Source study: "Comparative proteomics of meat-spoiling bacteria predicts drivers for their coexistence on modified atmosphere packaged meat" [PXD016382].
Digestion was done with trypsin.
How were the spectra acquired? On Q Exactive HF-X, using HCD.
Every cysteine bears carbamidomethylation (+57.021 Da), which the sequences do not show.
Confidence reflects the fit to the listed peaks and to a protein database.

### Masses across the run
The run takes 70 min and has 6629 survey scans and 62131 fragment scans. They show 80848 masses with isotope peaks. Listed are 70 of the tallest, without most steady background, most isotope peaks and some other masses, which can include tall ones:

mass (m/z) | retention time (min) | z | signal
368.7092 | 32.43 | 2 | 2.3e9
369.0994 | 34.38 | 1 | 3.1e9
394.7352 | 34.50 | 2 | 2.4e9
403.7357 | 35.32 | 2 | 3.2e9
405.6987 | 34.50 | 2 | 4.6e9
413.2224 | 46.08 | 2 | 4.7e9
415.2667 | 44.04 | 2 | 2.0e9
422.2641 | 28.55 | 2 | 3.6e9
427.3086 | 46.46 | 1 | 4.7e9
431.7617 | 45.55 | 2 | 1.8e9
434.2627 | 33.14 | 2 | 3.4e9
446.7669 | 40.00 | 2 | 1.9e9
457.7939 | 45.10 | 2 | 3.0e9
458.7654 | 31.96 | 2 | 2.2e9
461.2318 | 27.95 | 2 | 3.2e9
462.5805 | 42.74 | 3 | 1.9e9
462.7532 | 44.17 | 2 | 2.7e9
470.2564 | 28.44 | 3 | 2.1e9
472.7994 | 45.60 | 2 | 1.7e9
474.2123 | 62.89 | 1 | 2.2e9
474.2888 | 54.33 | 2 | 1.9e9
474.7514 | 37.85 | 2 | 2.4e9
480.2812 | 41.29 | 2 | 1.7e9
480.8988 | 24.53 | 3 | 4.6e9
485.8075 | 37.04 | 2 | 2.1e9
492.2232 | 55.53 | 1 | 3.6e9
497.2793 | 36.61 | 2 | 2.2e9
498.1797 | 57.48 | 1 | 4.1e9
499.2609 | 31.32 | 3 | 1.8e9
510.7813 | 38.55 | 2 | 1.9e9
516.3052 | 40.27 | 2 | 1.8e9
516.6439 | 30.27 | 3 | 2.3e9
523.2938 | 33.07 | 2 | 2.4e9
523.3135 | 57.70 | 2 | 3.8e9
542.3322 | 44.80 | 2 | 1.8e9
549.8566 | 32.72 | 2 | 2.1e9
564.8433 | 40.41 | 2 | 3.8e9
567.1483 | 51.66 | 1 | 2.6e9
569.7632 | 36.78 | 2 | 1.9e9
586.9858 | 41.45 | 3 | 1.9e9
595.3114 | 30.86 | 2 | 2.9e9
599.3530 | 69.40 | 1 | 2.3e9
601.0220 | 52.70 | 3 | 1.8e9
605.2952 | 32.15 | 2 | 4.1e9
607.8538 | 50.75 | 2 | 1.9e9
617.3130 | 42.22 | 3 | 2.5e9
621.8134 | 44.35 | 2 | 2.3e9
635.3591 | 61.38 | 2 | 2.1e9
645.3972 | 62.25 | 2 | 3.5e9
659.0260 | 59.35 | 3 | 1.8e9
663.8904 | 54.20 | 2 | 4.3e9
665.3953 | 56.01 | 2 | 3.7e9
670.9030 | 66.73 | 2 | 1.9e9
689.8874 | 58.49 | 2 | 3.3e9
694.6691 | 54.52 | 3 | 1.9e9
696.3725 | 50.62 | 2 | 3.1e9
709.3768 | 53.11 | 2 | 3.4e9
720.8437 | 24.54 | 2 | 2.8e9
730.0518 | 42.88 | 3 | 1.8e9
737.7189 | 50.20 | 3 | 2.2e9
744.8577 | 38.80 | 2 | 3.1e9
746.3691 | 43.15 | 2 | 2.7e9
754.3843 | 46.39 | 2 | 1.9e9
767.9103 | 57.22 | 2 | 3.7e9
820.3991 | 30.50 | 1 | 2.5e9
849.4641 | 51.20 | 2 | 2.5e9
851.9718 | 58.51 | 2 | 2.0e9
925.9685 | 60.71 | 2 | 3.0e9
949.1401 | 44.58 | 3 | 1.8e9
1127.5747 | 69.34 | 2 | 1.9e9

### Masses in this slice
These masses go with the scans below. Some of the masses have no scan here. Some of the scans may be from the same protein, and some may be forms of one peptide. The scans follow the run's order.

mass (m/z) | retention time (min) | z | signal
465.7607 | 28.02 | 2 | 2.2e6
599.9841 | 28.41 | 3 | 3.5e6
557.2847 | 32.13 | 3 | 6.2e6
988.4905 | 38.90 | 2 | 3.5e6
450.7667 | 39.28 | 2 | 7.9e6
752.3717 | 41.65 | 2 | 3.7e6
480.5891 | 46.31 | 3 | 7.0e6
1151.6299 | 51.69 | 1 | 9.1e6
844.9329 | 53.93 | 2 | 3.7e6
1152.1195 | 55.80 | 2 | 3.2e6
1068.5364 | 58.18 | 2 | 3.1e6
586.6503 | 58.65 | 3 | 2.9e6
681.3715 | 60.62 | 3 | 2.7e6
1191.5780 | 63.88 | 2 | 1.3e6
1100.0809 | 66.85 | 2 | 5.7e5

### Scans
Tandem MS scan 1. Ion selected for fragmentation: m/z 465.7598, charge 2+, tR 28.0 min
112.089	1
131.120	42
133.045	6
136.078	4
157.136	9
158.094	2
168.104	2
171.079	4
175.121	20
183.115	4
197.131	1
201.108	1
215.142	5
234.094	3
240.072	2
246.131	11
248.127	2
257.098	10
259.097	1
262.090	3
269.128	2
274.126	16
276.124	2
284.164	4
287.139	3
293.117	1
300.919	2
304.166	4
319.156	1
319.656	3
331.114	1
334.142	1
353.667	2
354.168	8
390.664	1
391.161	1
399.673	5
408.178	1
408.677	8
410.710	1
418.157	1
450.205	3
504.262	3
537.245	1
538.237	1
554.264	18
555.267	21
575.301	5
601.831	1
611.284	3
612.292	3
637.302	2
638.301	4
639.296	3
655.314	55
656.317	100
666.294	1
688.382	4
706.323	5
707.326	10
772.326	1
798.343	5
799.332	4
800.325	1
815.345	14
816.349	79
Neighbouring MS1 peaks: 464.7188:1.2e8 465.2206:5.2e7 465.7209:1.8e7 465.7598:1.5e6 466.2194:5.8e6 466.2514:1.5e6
Peptide matches:
1. EILANQSR 45%
2. none of these 55%
From: Cardiolipin synthase (cls, A0AAW9KB43), if the peptide is right
Explained peaks:
175.121 y1+
575.301 y5+
215.142 a2+
688.382 y6+
504.262 y4+
158.094 y1-NH3+

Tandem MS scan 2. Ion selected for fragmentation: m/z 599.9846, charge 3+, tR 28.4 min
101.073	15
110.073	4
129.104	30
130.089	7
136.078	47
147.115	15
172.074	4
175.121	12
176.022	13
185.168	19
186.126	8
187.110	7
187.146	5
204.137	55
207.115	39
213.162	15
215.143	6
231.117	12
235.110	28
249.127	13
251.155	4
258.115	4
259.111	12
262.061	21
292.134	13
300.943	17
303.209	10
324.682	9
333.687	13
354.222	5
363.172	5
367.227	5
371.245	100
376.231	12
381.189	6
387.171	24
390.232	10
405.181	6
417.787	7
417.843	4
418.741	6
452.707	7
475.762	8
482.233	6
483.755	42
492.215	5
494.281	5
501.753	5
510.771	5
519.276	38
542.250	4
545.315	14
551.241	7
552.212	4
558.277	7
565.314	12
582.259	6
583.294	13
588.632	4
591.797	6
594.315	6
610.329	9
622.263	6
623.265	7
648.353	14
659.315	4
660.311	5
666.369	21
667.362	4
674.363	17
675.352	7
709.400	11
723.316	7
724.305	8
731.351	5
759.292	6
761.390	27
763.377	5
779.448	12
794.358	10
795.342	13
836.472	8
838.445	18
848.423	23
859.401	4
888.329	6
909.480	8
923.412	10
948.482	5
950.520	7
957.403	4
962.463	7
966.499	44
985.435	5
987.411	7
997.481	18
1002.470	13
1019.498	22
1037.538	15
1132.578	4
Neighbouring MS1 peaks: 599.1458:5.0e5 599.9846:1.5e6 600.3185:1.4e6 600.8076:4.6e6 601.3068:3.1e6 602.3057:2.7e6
Peptide matches:
1. KDHLATIGNSSENQVGK 99%
From: AI-2E family transporter (RAK27_07510, A0AAW9JPD7)
Explained peaks:
204.137 y2+
519.276 b10++
129.104 y1-H2O+
761.390 y7+
848.423 y8+
1019.498 y10+
666.369 b6+
674.363 y6+
101.073 Q immonium
1037.538 b10+
147.115 y1+
545.315 y5+
648.353 b6-H2O+
1002.470 y10-NH3+
333.687 b6++
565.314 b5+
779.448 b7+
390.232 b7++
303.209 y3+
324.682 b6-H2O++
836.472 b8+
475.762 b9++
186.126 y2-H2O+
187.110 y2-NH3+
962.463 y9+
130.089 y1-NH3+
558.277 y11-NH3++
950.520 b9+
381.189 b3+
418.741 b8++
594.315 precursor-NH3+++
510.771 b10-NH3++
494.281 b4+
110.073 H immonium
1132.578 y11+
Likely interfering peptide: YAGAEVKYDGK (2+), giving b2+ 235.110, b3+ 292.134, b4+ 363.172, y4+ 482.233, b5+ 492.215, y5+ 610.329, y6+ 709.400, y7+ 838.445, y8+ 909.480, y9+ 966.499, b9+ 997.481

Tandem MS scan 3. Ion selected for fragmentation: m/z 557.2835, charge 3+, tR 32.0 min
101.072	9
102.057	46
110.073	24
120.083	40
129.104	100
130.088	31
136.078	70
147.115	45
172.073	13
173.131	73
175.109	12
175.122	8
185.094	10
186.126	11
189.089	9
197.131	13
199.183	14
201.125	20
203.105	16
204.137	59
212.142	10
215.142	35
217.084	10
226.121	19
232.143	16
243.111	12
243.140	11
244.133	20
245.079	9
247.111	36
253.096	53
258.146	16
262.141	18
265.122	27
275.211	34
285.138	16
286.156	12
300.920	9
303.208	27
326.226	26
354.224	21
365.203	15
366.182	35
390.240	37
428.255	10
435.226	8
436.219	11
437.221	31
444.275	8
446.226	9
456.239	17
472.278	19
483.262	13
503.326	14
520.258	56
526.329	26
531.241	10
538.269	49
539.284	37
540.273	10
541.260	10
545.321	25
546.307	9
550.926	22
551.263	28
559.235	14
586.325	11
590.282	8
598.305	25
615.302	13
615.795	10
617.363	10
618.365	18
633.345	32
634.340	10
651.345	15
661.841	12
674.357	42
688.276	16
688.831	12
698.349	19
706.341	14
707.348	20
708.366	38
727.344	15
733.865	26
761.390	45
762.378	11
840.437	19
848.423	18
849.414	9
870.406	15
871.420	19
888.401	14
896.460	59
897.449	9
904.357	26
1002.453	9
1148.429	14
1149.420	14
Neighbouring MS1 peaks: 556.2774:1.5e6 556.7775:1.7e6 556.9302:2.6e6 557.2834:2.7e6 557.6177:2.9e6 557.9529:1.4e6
Relative to scan 2, the neutral mass is about 128.10 Da lighter. The peaks in common include that scan's y1+, y2+, y3+, y6+, y7+ and y8+. Shifted by that mass: scan 2's b4+ to 366.182 (b3+ here), b5+ to 437.221 (b4+ here), b6+ to 538.269 (b5+ here).
Peptide matches:
1. DHLATIGNSSENQVGK 99%
From: AI-2E family transporter (RAK27_07510, A0AAW9JPD7)
Explained peaks:
129.104 y1-H2O+
204.137 y2+
520.258 b5-H2O+
253.096 b2+
538.269 b5+
102.057 E immonium
147.115 y1+
761.390 y7+
674.357 y6+
366.182 b3+
633.345 b6-H2O+
130.088 y1-NH3+
437.221 b4+
303.208 y3+
733.865 b14++
110.073 H immonium
848.423 y8+
186.126 y2-H2O+
101.072 Q immonium
446.226 b9-H2O++

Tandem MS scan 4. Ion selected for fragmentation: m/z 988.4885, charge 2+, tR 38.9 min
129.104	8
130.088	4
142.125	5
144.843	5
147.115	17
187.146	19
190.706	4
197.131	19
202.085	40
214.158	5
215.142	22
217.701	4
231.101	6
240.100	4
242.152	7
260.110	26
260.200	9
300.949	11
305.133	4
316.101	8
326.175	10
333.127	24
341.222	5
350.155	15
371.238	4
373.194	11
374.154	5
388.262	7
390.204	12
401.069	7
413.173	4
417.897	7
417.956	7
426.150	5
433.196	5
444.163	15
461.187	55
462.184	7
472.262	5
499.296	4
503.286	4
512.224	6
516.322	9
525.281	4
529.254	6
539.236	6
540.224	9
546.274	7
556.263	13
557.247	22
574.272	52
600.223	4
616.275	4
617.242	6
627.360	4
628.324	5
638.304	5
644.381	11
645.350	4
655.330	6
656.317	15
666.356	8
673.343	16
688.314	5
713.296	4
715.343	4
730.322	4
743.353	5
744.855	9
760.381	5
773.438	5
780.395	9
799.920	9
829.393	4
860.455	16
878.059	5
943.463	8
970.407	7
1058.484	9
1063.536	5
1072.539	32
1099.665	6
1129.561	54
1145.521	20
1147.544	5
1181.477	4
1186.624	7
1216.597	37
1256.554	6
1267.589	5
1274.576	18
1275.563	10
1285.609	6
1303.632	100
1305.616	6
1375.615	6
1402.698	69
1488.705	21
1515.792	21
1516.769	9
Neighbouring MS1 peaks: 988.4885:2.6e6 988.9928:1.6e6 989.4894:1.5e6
Peptide matches:
1. SNMQIVSSGPDSEQQQIK 99%
From: Cardiolipin synthase (cls, A0AAW9KB43)
Explained peaks:
1303.632 y12+
1402.698 y13+
461.187 b4+
1129.561 y10+
574.272 b5+
202.085 b2+
1216.597 y11+
1072.539 y9+
260.110 MQ internal
333.127 b3+
557.247 b5-NH3+
1515.792 y14+
147.115 y1+
860.455 y7+
673.343 b6+
444.163 b4-NH3+
656.317 b6-NH3+
556.263 b5-H2O+
373.194 MQI internal
644.381 y5+
516.322 y4+
260.200 y2+
316.101 b3-NH3+
129.104 y1-H2O+
388.262 y3+
546.274 a5+
242.152 QI internal
655.330 b6-H2O+
1285.609 y12-H2O+
374.154 NMQ internal
760.381 b7+
214.158 QI-CO internal
341.222 QIV internal
433.196 a4+
472.262 MQIV internal
743.353 b7-NH3+
130.088 y1-NH3+
371.238 y3-NH3+
499.296 y4-NH3+
645.350 a6+
627.360 y5-NH3+
829.393 b8-H2O+
305.133 a3+

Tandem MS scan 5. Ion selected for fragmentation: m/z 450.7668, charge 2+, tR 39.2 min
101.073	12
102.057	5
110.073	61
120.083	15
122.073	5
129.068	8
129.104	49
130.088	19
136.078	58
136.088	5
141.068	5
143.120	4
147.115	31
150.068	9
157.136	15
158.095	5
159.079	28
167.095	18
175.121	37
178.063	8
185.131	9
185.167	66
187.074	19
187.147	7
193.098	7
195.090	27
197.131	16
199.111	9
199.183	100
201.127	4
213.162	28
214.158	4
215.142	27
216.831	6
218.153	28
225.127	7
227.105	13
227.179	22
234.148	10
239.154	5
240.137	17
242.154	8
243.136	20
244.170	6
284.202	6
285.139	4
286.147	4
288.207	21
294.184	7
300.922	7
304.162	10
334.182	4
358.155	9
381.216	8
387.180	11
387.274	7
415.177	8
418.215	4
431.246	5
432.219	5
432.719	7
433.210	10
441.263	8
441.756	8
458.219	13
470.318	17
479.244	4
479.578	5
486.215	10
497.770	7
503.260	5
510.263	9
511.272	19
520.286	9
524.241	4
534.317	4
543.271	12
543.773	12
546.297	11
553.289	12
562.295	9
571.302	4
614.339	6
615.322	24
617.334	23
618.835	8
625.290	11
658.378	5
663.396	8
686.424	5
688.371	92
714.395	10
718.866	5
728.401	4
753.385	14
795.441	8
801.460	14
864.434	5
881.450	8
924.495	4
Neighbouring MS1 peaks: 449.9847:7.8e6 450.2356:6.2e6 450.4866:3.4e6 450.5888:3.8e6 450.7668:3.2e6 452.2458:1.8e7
Peptide matches:
1. VLAALEER 99%
From: Cardiolipin synthase (cls, A0AAW9KB43)
Explained peaks:
688.371 y6+
185.167 a2+
175.121 y1+
213.162 b2+
617.334 y5+
801.460 y7+
546.297 y4+
433.210 y3+
304.162 y2+
441.756 precursor-H2O++
284.202 b3+
158.095 y1-NH3+
102.057 E immonium
Likely interfering peptide: LLELQKDYEAK (3+), giving y1+ 147.115, y2+ 218.153, b2+ 227.179, y4+ 510.263, y5+ 625.290, y6+ 753.385, y7+ 881.450

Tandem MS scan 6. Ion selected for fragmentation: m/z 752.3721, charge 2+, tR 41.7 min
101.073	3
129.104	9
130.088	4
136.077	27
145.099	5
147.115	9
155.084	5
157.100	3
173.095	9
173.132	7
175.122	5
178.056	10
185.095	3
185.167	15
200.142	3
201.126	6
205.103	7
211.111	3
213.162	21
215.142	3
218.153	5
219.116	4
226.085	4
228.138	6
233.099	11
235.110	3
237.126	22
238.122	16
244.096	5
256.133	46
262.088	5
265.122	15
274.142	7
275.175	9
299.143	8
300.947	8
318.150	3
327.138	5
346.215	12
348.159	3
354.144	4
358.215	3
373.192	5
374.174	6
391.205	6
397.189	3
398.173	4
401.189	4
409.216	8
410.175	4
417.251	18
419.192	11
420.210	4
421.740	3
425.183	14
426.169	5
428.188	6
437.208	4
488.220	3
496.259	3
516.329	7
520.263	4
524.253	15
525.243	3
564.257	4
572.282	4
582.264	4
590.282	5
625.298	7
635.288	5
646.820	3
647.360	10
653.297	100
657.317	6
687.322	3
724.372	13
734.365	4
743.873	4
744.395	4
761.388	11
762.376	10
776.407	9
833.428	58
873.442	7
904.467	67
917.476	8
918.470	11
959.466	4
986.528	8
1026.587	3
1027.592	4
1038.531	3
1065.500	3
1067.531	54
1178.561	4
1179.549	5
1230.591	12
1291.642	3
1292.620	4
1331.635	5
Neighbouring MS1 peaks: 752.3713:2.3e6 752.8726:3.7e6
Peptide matches:
1. ATTYYAGEMVAAGAK 99%
From: Cardiolipin synthase (cls, A0AAW9KB43)
Explained peaks:
653.297 b6-H2O+
904.467 y10+
833.428 y9+
1067.531 y11+
256.133 b3-H2O+
136.077 Y immonium
237.126 TY-CO internal
417.251 y5+
265.122 TY internal
1230.591 y12+
346.215 y4+
647.360 y7+
275.175 y3+
147.115 y1+
776.407 y8+
129.104 y1-H2O+
173.095 b2+
409.216 a4+
299.143 YY-CO internal
274.142 b3+
657.317 y13-H2O++
201.126 y2-NH3+
428.188 TYY internal
1331.635 y13+
145.099 a2+
155.084 b2-H2O+
218.153 y2+
327.138 YY internal
437.208 b4+
410.175 TYY-H2O internal
398.173 YYA internal
130.088 y1-NH3+
582.264 b5-H2O+
235.110 YA internal
200.142 y2-H2O+
Likely interfering peptide: IVINM(ox)GVGDAVSNAK (2+), giving b2+ 213.162, y8+ 761.388, y10+ 917.476, y12+ 1178.561, y13+ 1291.642

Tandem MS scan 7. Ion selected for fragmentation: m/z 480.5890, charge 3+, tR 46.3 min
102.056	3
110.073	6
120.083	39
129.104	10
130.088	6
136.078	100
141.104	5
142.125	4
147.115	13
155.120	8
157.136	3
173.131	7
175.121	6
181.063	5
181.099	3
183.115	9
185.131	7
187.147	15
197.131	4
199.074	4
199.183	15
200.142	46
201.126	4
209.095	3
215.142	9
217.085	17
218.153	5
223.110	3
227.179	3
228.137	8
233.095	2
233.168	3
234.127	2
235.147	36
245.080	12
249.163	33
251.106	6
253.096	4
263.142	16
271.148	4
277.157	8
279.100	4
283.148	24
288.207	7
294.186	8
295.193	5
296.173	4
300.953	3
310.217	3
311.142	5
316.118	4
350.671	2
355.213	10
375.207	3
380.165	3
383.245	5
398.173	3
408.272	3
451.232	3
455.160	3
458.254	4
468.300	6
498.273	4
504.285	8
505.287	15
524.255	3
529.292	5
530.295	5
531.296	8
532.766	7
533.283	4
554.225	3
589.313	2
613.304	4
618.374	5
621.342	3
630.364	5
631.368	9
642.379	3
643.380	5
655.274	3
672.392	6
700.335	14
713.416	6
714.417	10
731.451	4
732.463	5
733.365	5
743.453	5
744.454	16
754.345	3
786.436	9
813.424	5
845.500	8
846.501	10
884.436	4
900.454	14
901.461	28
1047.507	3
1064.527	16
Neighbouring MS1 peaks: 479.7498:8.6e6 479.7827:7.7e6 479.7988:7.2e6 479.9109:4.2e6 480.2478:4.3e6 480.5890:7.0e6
Peptide matches:
1. VYIYDNGFLHAK 99%
From: Cardiolipin synthase (cls, A0AAW9KB43)
Explained peaks:
136.078 Y immonium
200.142 y2-H2O+
120.083 F immonium
235.147 a2+
901.461 y8+
1064.527 y9+
263.142 b2+
147.115 y1+
129.104 y1-H2O+
355.213 y3+
786.436 y7+
532.766 y9++
110.073 H immonium
130.088 y1-NH3+
468.300 y4+
672.392 y6+
218.153 y2+
884.436 y8-NH3+
201.126 y2-NH3+
524.255 y9-NH3++
1047.507 y9-NH3+
451.232 y8++
589.313 y10++

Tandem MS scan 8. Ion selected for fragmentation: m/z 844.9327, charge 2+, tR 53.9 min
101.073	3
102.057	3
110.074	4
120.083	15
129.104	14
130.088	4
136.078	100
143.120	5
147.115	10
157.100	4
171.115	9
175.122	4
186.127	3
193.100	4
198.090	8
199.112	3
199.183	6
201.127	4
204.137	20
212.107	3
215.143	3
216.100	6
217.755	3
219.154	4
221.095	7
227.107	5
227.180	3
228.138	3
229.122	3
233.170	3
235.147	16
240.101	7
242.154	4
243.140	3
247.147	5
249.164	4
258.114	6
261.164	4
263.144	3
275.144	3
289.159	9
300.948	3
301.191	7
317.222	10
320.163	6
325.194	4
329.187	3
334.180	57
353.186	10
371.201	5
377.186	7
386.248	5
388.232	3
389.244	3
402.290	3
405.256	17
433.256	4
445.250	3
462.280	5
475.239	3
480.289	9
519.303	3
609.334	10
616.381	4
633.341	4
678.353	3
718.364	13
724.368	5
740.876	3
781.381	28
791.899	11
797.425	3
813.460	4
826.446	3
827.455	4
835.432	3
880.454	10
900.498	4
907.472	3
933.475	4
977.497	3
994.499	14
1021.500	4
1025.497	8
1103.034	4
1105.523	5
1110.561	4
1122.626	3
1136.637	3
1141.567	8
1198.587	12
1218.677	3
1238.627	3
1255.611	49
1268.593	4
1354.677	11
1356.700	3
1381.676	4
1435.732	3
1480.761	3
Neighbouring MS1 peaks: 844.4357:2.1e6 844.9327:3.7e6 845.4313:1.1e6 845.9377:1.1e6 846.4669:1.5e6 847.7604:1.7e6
Peptide matches:
1. IGYVGGFNVGDEYLGK via the M+1 peak 99%
From: Cardiolipin synthase (cls, A0AAW9KB43)
Explained peaks:
136.078 Y immonium
334.180 b3+
1255.611 y12+
781.381 y7+
204.137 y2+
235.147 YV-CO internal
120.083 F immonium
994.499 y9+
129.104 y1-H2O+
1198.587 y11+
1354.677 y13+
147.115 y1+
880.454 y8+
317.222 y3+
609.334 y5+
171.115 b2+
480.289 y4+
1141.567 y10+
221.095 GY internal
377.186 GYVG internal
320.163 GYV internal
143.120 a2+
462.280 y4-H2O+
130.088 y1-NH3+
193.100 GY-CO internal
157.100 VG internal
263.144 YV internal
835.432 precursor-H2O++
186.127 y2-H2O+
102.057 E immonium
907.472 b9+

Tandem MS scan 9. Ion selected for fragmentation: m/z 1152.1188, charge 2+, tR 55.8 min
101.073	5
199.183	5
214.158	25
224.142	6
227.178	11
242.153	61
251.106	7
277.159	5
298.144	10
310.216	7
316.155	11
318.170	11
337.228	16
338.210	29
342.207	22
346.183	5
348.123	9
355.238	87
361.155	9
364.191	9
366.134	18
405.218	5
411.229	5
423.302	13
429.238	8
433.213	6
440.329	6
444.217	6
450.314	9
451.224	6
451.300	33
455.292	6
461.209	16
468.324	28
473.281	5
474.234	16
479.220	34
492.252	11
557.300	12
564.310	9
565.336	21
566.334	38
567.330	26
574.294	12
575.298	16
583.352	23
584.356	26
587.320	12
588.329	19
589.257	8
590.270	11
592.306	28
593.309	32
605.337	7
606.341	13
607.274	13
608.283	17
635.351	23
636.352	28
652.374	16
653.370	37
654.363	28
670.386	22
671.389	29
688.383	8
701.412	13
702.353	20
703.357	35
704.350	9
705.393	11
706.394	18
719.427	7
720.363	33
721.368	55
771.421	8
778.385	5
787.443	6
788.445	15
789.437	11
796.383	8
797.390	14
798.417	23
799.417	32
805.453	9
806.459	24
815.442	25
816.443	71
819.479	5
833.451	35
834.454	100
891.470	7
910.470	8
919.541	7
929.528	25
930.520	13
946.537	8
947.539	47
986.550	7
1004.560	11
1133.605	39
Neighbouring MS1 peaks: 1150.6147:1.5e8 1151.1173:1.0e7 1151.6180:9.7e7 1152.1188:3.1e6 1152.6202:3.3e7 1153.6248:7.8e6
Peptide matches: unidentified

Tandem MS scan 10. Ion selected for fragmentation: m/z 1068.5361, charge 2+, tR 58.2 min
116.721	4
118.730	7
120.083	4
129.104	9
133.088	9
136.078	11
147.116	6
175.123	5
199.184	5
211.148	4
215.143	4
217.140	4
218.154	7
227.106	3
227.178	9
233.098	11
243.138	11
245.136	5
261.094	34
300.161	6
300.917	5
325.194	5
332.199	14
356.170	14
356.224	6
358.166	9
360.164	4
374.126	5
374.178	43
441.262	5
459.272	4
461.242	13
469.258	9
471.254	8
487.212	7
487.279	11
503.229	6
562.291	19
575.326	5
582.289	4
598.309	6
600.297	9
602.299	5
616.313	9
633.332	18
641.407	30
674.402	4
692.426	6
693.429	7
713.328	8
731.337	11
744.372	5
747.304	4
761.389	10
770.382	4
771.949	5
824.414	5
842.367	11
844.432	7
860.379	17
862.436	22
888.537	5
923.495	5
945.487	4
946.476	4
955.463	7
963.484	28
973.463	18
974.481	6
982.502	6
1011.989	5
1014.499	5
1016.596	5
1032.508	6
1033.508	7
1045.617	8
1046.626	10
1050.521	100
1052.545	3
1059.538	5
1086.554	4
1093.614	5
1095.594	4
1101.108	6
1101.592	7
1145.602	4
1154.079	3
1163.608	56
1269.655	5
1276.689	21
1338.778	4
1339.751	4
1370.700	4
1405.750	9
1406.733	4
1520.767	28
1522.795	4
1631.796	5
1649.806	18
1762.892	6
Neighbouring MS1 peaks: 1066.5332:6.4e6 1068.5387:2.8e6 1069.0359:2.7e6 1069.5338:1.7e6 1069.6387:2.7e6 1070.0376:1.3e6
Peptide matches:
1. EMLLEDELLSTTQATENAK 99%
From: Cardiolipin synthase (cls, A0AAW9KB43)
Explained peaks:
1050.521 y10+
1163.608 y11+
374.178 b3+
261.094 b2+
963.484 y9+
1520.767 y14+
862.436 y8+
1276.689 y12+
562.291 y5+
973.463 b8+
633.332 y6+
1649.806 y15+
860.379 b7+
356.170 b3-H2O+
332.199 y3+
461.242 y4+
243.138 LE internal
842.367 b7-H2O+
731.337 b6+
233.098 a2+
761.389 y7+
227.178 LL internal
616.313 b5+
129.104 y1-H2O+
1405.750 y13+
358.166 LED internal
469.258 b4-H2O+
713.328 b6-H2O+
471.254 LLED internal
955.463 b8-H2O+
844.432 y8-H2O+
1033.508 y10-NH3+
487.212 LEDE internal
218.154 y2+
1032.508 y10-H2O+
147.116 y1+
356.224 LLE internal
1762.892 y16+
1059.538 precursor-H2O++
199.184 LL-CO internal
744.372 y7-NH3+
374.126 EDE internal
1631.796 y15-H2O+
245.136 ML internal
945.487 y9-H2O+
1086.554 b9+
1145.602 y11-H2O+
215.143 LE-CO internal
217.140 ML-CO internal

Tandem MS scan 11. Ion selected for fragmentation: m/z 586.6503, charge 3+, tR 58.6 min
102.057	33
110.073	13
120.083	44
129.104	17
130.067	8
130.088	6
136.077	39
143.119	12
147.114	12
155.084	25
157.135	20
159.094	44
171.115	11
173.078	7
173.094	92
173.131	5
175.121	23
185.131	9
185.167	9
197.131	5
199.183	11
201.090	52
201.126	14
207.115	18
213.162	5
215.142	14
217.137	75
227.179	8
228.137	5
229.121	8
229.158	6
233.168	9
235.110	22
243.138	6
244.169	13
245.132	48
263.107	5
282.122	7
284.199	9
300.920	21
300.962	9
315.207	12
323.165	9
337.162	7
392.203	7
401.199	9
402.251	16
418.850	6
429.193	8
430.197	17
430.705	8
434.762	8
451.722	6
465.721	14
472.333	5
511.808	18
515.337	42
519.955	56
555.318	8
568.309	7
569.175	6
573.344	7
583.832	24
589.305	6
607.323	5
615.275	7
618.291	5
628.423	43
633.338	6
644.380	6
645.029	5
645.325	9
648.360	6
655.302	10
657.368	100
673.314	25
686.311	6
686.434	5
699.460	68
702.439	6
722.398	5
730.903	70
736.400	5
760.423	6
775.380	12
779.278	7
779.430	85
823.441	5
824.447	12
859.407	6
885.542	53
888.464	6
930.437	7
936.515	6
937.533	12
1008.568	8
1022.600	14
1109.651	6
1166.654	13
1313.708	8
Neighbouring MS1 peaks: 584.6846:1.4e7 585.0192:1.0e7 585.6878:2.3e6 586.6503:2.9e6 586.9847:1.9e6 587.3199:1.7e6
Peptide matches:
1. AEPFFGSHWAIINLR 99%
From: Cardiolipin synthase (cls, A0AAW9KB43)
Explained peaks:
657.368 y11++
173.094 a2+
779.430 y13++
217.137 PF-CO internal
730.903 y12++
699.460 y6+
519.955 y13+++
885.542 y7+
201.090 b2+
245.132 PF internal
159.094 W immonium
120.083 F immonium
628.423 y5+
515.337 y4+
102.057 E immonium
673.314 PFFGSH internal
583.832 y10++
175.121 y1+
157.135 AI-CO internal
511.808 y8++
402.251 y3+
1022.600 y8+
1166.654 y10+
110.073 H immonium
199.183 II-CO internal
185.131 AI internal
434.762 y7-NH3++
227.179 II internal
555.318 y9++
429.193 FGSH internal
392.203 PFF internal
282.122 GSH internal
648.360 y11-H2O++
228.137 IN internal

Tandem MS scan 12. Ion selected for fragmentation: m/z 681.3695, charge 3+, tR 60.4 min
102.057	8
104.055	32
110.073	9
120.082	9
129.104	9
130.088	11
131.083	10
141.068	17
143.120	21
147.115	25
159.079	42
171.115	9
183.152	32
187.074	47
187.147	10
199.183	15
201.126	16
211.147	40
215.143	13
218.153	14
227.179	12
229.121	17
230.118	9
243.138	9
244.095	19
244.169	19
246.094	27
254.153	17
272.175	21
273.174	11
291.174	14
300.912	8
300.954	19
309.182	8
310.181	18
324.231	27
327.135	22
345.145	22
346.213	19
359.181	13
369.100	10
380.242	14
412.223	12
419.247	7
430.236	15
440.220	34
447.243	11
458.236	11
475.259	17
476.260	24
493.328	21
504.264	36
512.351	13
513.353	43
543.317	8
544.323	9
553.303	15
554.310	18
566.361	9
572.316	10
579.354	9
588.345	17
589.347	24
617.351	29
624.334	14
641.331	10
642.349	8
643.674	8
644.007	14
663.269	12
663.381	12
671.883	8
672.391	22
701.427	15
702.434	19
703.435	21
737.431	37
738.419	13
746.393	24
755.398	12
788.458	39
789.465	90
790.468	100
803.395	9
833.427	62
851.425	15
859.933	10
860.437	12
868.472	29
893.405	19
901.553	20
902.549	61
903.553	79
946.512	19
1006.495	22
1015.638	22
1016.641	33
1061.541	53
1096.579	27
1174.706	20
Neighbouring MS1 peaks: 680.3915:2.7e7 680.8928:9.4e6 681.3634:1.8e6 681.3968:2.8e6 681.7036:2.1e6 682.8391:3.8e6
Peptide matches:
1. LPLLEGNMLDLSEIGHYK 99%
From: Class I SAM-dependent methyltransferase (RAK27_15845, A0AAW9K7D4)
Explained peaks:
833.427 y7+
1061.541 y9+
211.147 b2+
737.431 b7+
504.264 y4+
104.055 M immonium
183.152 a2+
617.351 y5+
868.472 b8+
1096.579 b10+
324.231 b3+
147.115 y1+
746.393 y6+
946.512 y8+
310.181 y2+
851.425 y15-NH3++
644.007 y17+++ 13C
359.181 NML internal
860.437 y15++ 13C
130.088 y1-NH3+
447.243 y3+
859.933 y15++
129.104 y1-H2O+
803.395 y14++
566.361 b5+
110.073 H immonium
102.057 E immonium
643.674 y17+++
Likely interfering peptide: GEGTLLSILEQAK (2+), giving b2+ 187.074, y2+ 218.153, b3+ 244.095, b4+ 345.145, y3+ 346.213, y4+ 475.259, y5+ 588.345, y6+ 701.427, y7+ 788.458, y8+ 901.553

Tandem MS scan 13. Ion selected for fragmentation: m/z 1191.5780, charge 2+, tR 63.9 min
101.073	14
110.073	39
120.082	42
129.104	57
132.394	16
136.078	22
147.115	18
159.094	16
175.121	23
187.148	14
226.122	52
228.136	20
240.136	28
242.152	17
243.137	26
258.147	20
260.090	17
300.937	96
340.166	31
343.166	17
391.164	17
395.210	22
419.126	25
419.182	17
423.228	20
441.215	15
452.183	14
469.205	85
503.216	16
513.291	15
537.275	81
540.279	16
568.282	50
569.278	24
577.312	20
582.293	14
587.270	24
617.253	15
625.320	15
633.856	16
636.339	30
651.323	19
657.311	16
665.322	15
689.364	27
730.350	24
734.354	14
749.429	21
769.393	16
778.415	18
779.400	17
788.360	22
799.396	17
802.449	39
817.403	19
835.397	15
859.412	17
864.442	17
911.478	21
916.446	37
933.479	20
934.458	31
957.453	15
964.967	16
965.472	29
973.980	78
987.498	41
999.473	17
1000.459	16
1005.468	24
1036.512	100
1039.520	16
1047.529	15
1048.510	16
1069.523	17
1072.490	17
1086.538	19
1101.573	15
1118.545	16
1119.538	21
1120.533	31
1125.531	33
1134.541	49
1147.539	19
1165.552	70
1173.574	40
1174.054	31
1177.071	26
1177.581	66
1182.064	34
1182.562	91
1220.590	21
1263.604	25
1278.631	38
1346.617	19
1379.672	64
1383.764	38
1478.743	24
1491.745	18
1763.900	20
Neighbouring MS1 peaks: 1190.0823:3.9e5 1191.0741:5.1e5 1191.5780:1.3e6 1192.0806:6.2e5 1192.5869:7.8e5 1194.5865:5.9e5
Peptide matches:
1. EAGFDVTGLDLSENMLSLANER via the M+1 peak 60%
2. EAGFDVTGLDLSEN(deam)MLSLANER 10%
3. none of these 30%
From: Class I SAM-dependent methyltransferase (RAK27_15845, A0AAW9K7D4), if the peptide is right
Explained peaks for the leading candidate:
1182.562 precursor-NH3++
120.082 F immonium
802.449 y7+
916.446 y8-NH3+
1182.064 precursor-H2O++
689.364 y6+
1263.604 y11+
1005.468 b10+
175.121 y1+
933.479 y8+
1491.745 y13+
1118.545 b11+
1047.529 y9+

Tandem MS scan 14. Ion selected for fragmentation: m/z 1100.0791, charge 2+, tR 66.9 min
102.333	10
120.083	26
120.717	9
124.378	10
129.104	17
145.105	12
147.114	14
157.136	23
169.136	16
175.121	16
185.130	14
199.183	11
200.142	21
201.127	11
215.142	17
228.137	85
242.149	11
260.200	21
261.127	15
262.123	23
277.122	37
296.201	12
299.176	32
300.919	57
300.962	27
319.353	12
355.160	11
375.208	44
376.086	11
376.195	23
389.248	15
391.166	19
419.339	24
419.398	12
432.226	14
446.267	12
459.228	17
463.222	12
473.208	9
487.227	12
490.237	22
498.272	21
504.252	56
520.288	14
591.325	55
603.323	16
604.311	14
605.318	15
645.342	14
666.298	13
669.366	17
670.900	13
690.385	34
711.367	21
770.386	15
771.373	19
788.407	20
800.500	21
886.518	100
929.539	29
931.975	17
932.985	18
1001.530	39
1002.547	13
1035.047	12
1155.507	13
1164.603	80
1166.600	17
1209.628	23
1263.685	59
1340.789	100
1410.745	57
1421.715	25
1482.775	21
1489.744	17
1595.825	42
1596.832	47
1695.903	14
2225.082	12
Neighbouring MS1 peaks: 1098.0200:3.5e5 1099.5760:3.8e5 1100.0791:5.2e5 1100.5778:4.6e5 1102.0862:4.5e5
Peptide matches:
1. LNFEVNAFVYDPVVAMELK via the M+1 peak 99%
From: Cardiolipin synthase (cls, A0AAW9KB43)
Explained peaks:
886.518 y8+
228.137 b2+
1164.603 y10+
1263.685 y11+
1410.745 y12+
504.252 b4+
591.325 y5+
1596.832 y14+ 13C
375.208 b3+
1595.825 y14+
277.122 FE internal
690.385 y6+
120.083 F immonium
262.123 NF internal
376.195 FEV internal
490.237 NFEV internal
260.200 y2+
200.142 a2+
788.407 b7+
771.373 b7-NH3+
391.166 NFE internal
129.104 y1-H2O+
603.323 b5+
389.248 y3+
770.386 b7-H2O+
520.288 y4+
147.114 y1+
432.226 VNAF internal
296.201 PVV internal
487.227 b4-NH3+

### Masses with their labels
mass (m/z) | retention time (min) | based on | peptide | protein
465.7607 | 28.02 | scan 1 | EILANQSR (only a guess) | cls, if the peptide is right
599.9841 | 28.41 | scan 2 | KDHLATIGNSSENQVGK | AI-2E family transporter (A0AAW9JPD7)
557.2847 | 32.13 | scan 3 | DHLATIGNSSENQVGK | AI-2E family transporter (A0AAW9JPD7)
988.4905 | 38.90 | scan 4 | SNMQIVSSGPDSEQQQIK | cls
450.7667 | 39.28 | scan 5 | VLAALEER | cls
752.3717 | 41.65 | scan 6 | ATTYYAGEMVAAGAK | cls
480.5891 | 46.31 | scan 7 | VYIYDNGFLHAK | cls
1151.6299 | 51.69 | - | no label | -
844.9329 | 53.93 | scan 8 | IGYVGGFNVGDEYLGK via the M+1 peak | cls
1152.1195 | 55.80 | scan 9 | no label | -
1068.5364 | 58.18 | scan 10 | EMLLEDELLSTTQATENAK | cls
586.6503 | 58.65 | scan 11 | AEPFFGSHWAIINLR | cls
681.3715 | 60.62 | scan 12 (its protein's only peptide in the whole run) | LPLLEGNMLDLSEIGHYK | Class I SAM-dependent methyltransferase (A0AAW9K7D4) (rests on one peptide)
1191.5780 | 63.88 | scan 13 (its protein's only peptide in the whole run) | EAGFDVTGLDLSENMLSLANER via the M+1 peak (uncertain) | Class I SAM-dependent methyltransferase (A0AAW9K7D4), if the peptide is right (rests on one peptide)
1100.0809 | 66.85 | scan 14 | LNFEVNAFVYDPVVAMELK via the M+1 peak | cls

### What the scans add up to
- Scans 2 and 3: 2 peptides of AI-2E family transporter (RAK27_07510, A0AAW9JPD7). These scans cover residues 359-375 of its 375 residues.
- Scans 4, 5, 6, 7, 8, 10, 11 and 14: 8 peptides of Cardiolipin synthase (cls, A0AAW9KB43). These scans cover residues 83-101, 161-168, 202-216, 232-247, 302-319, 376-402 and 425-443 of its 482 residues. Scan 1 may belong here too.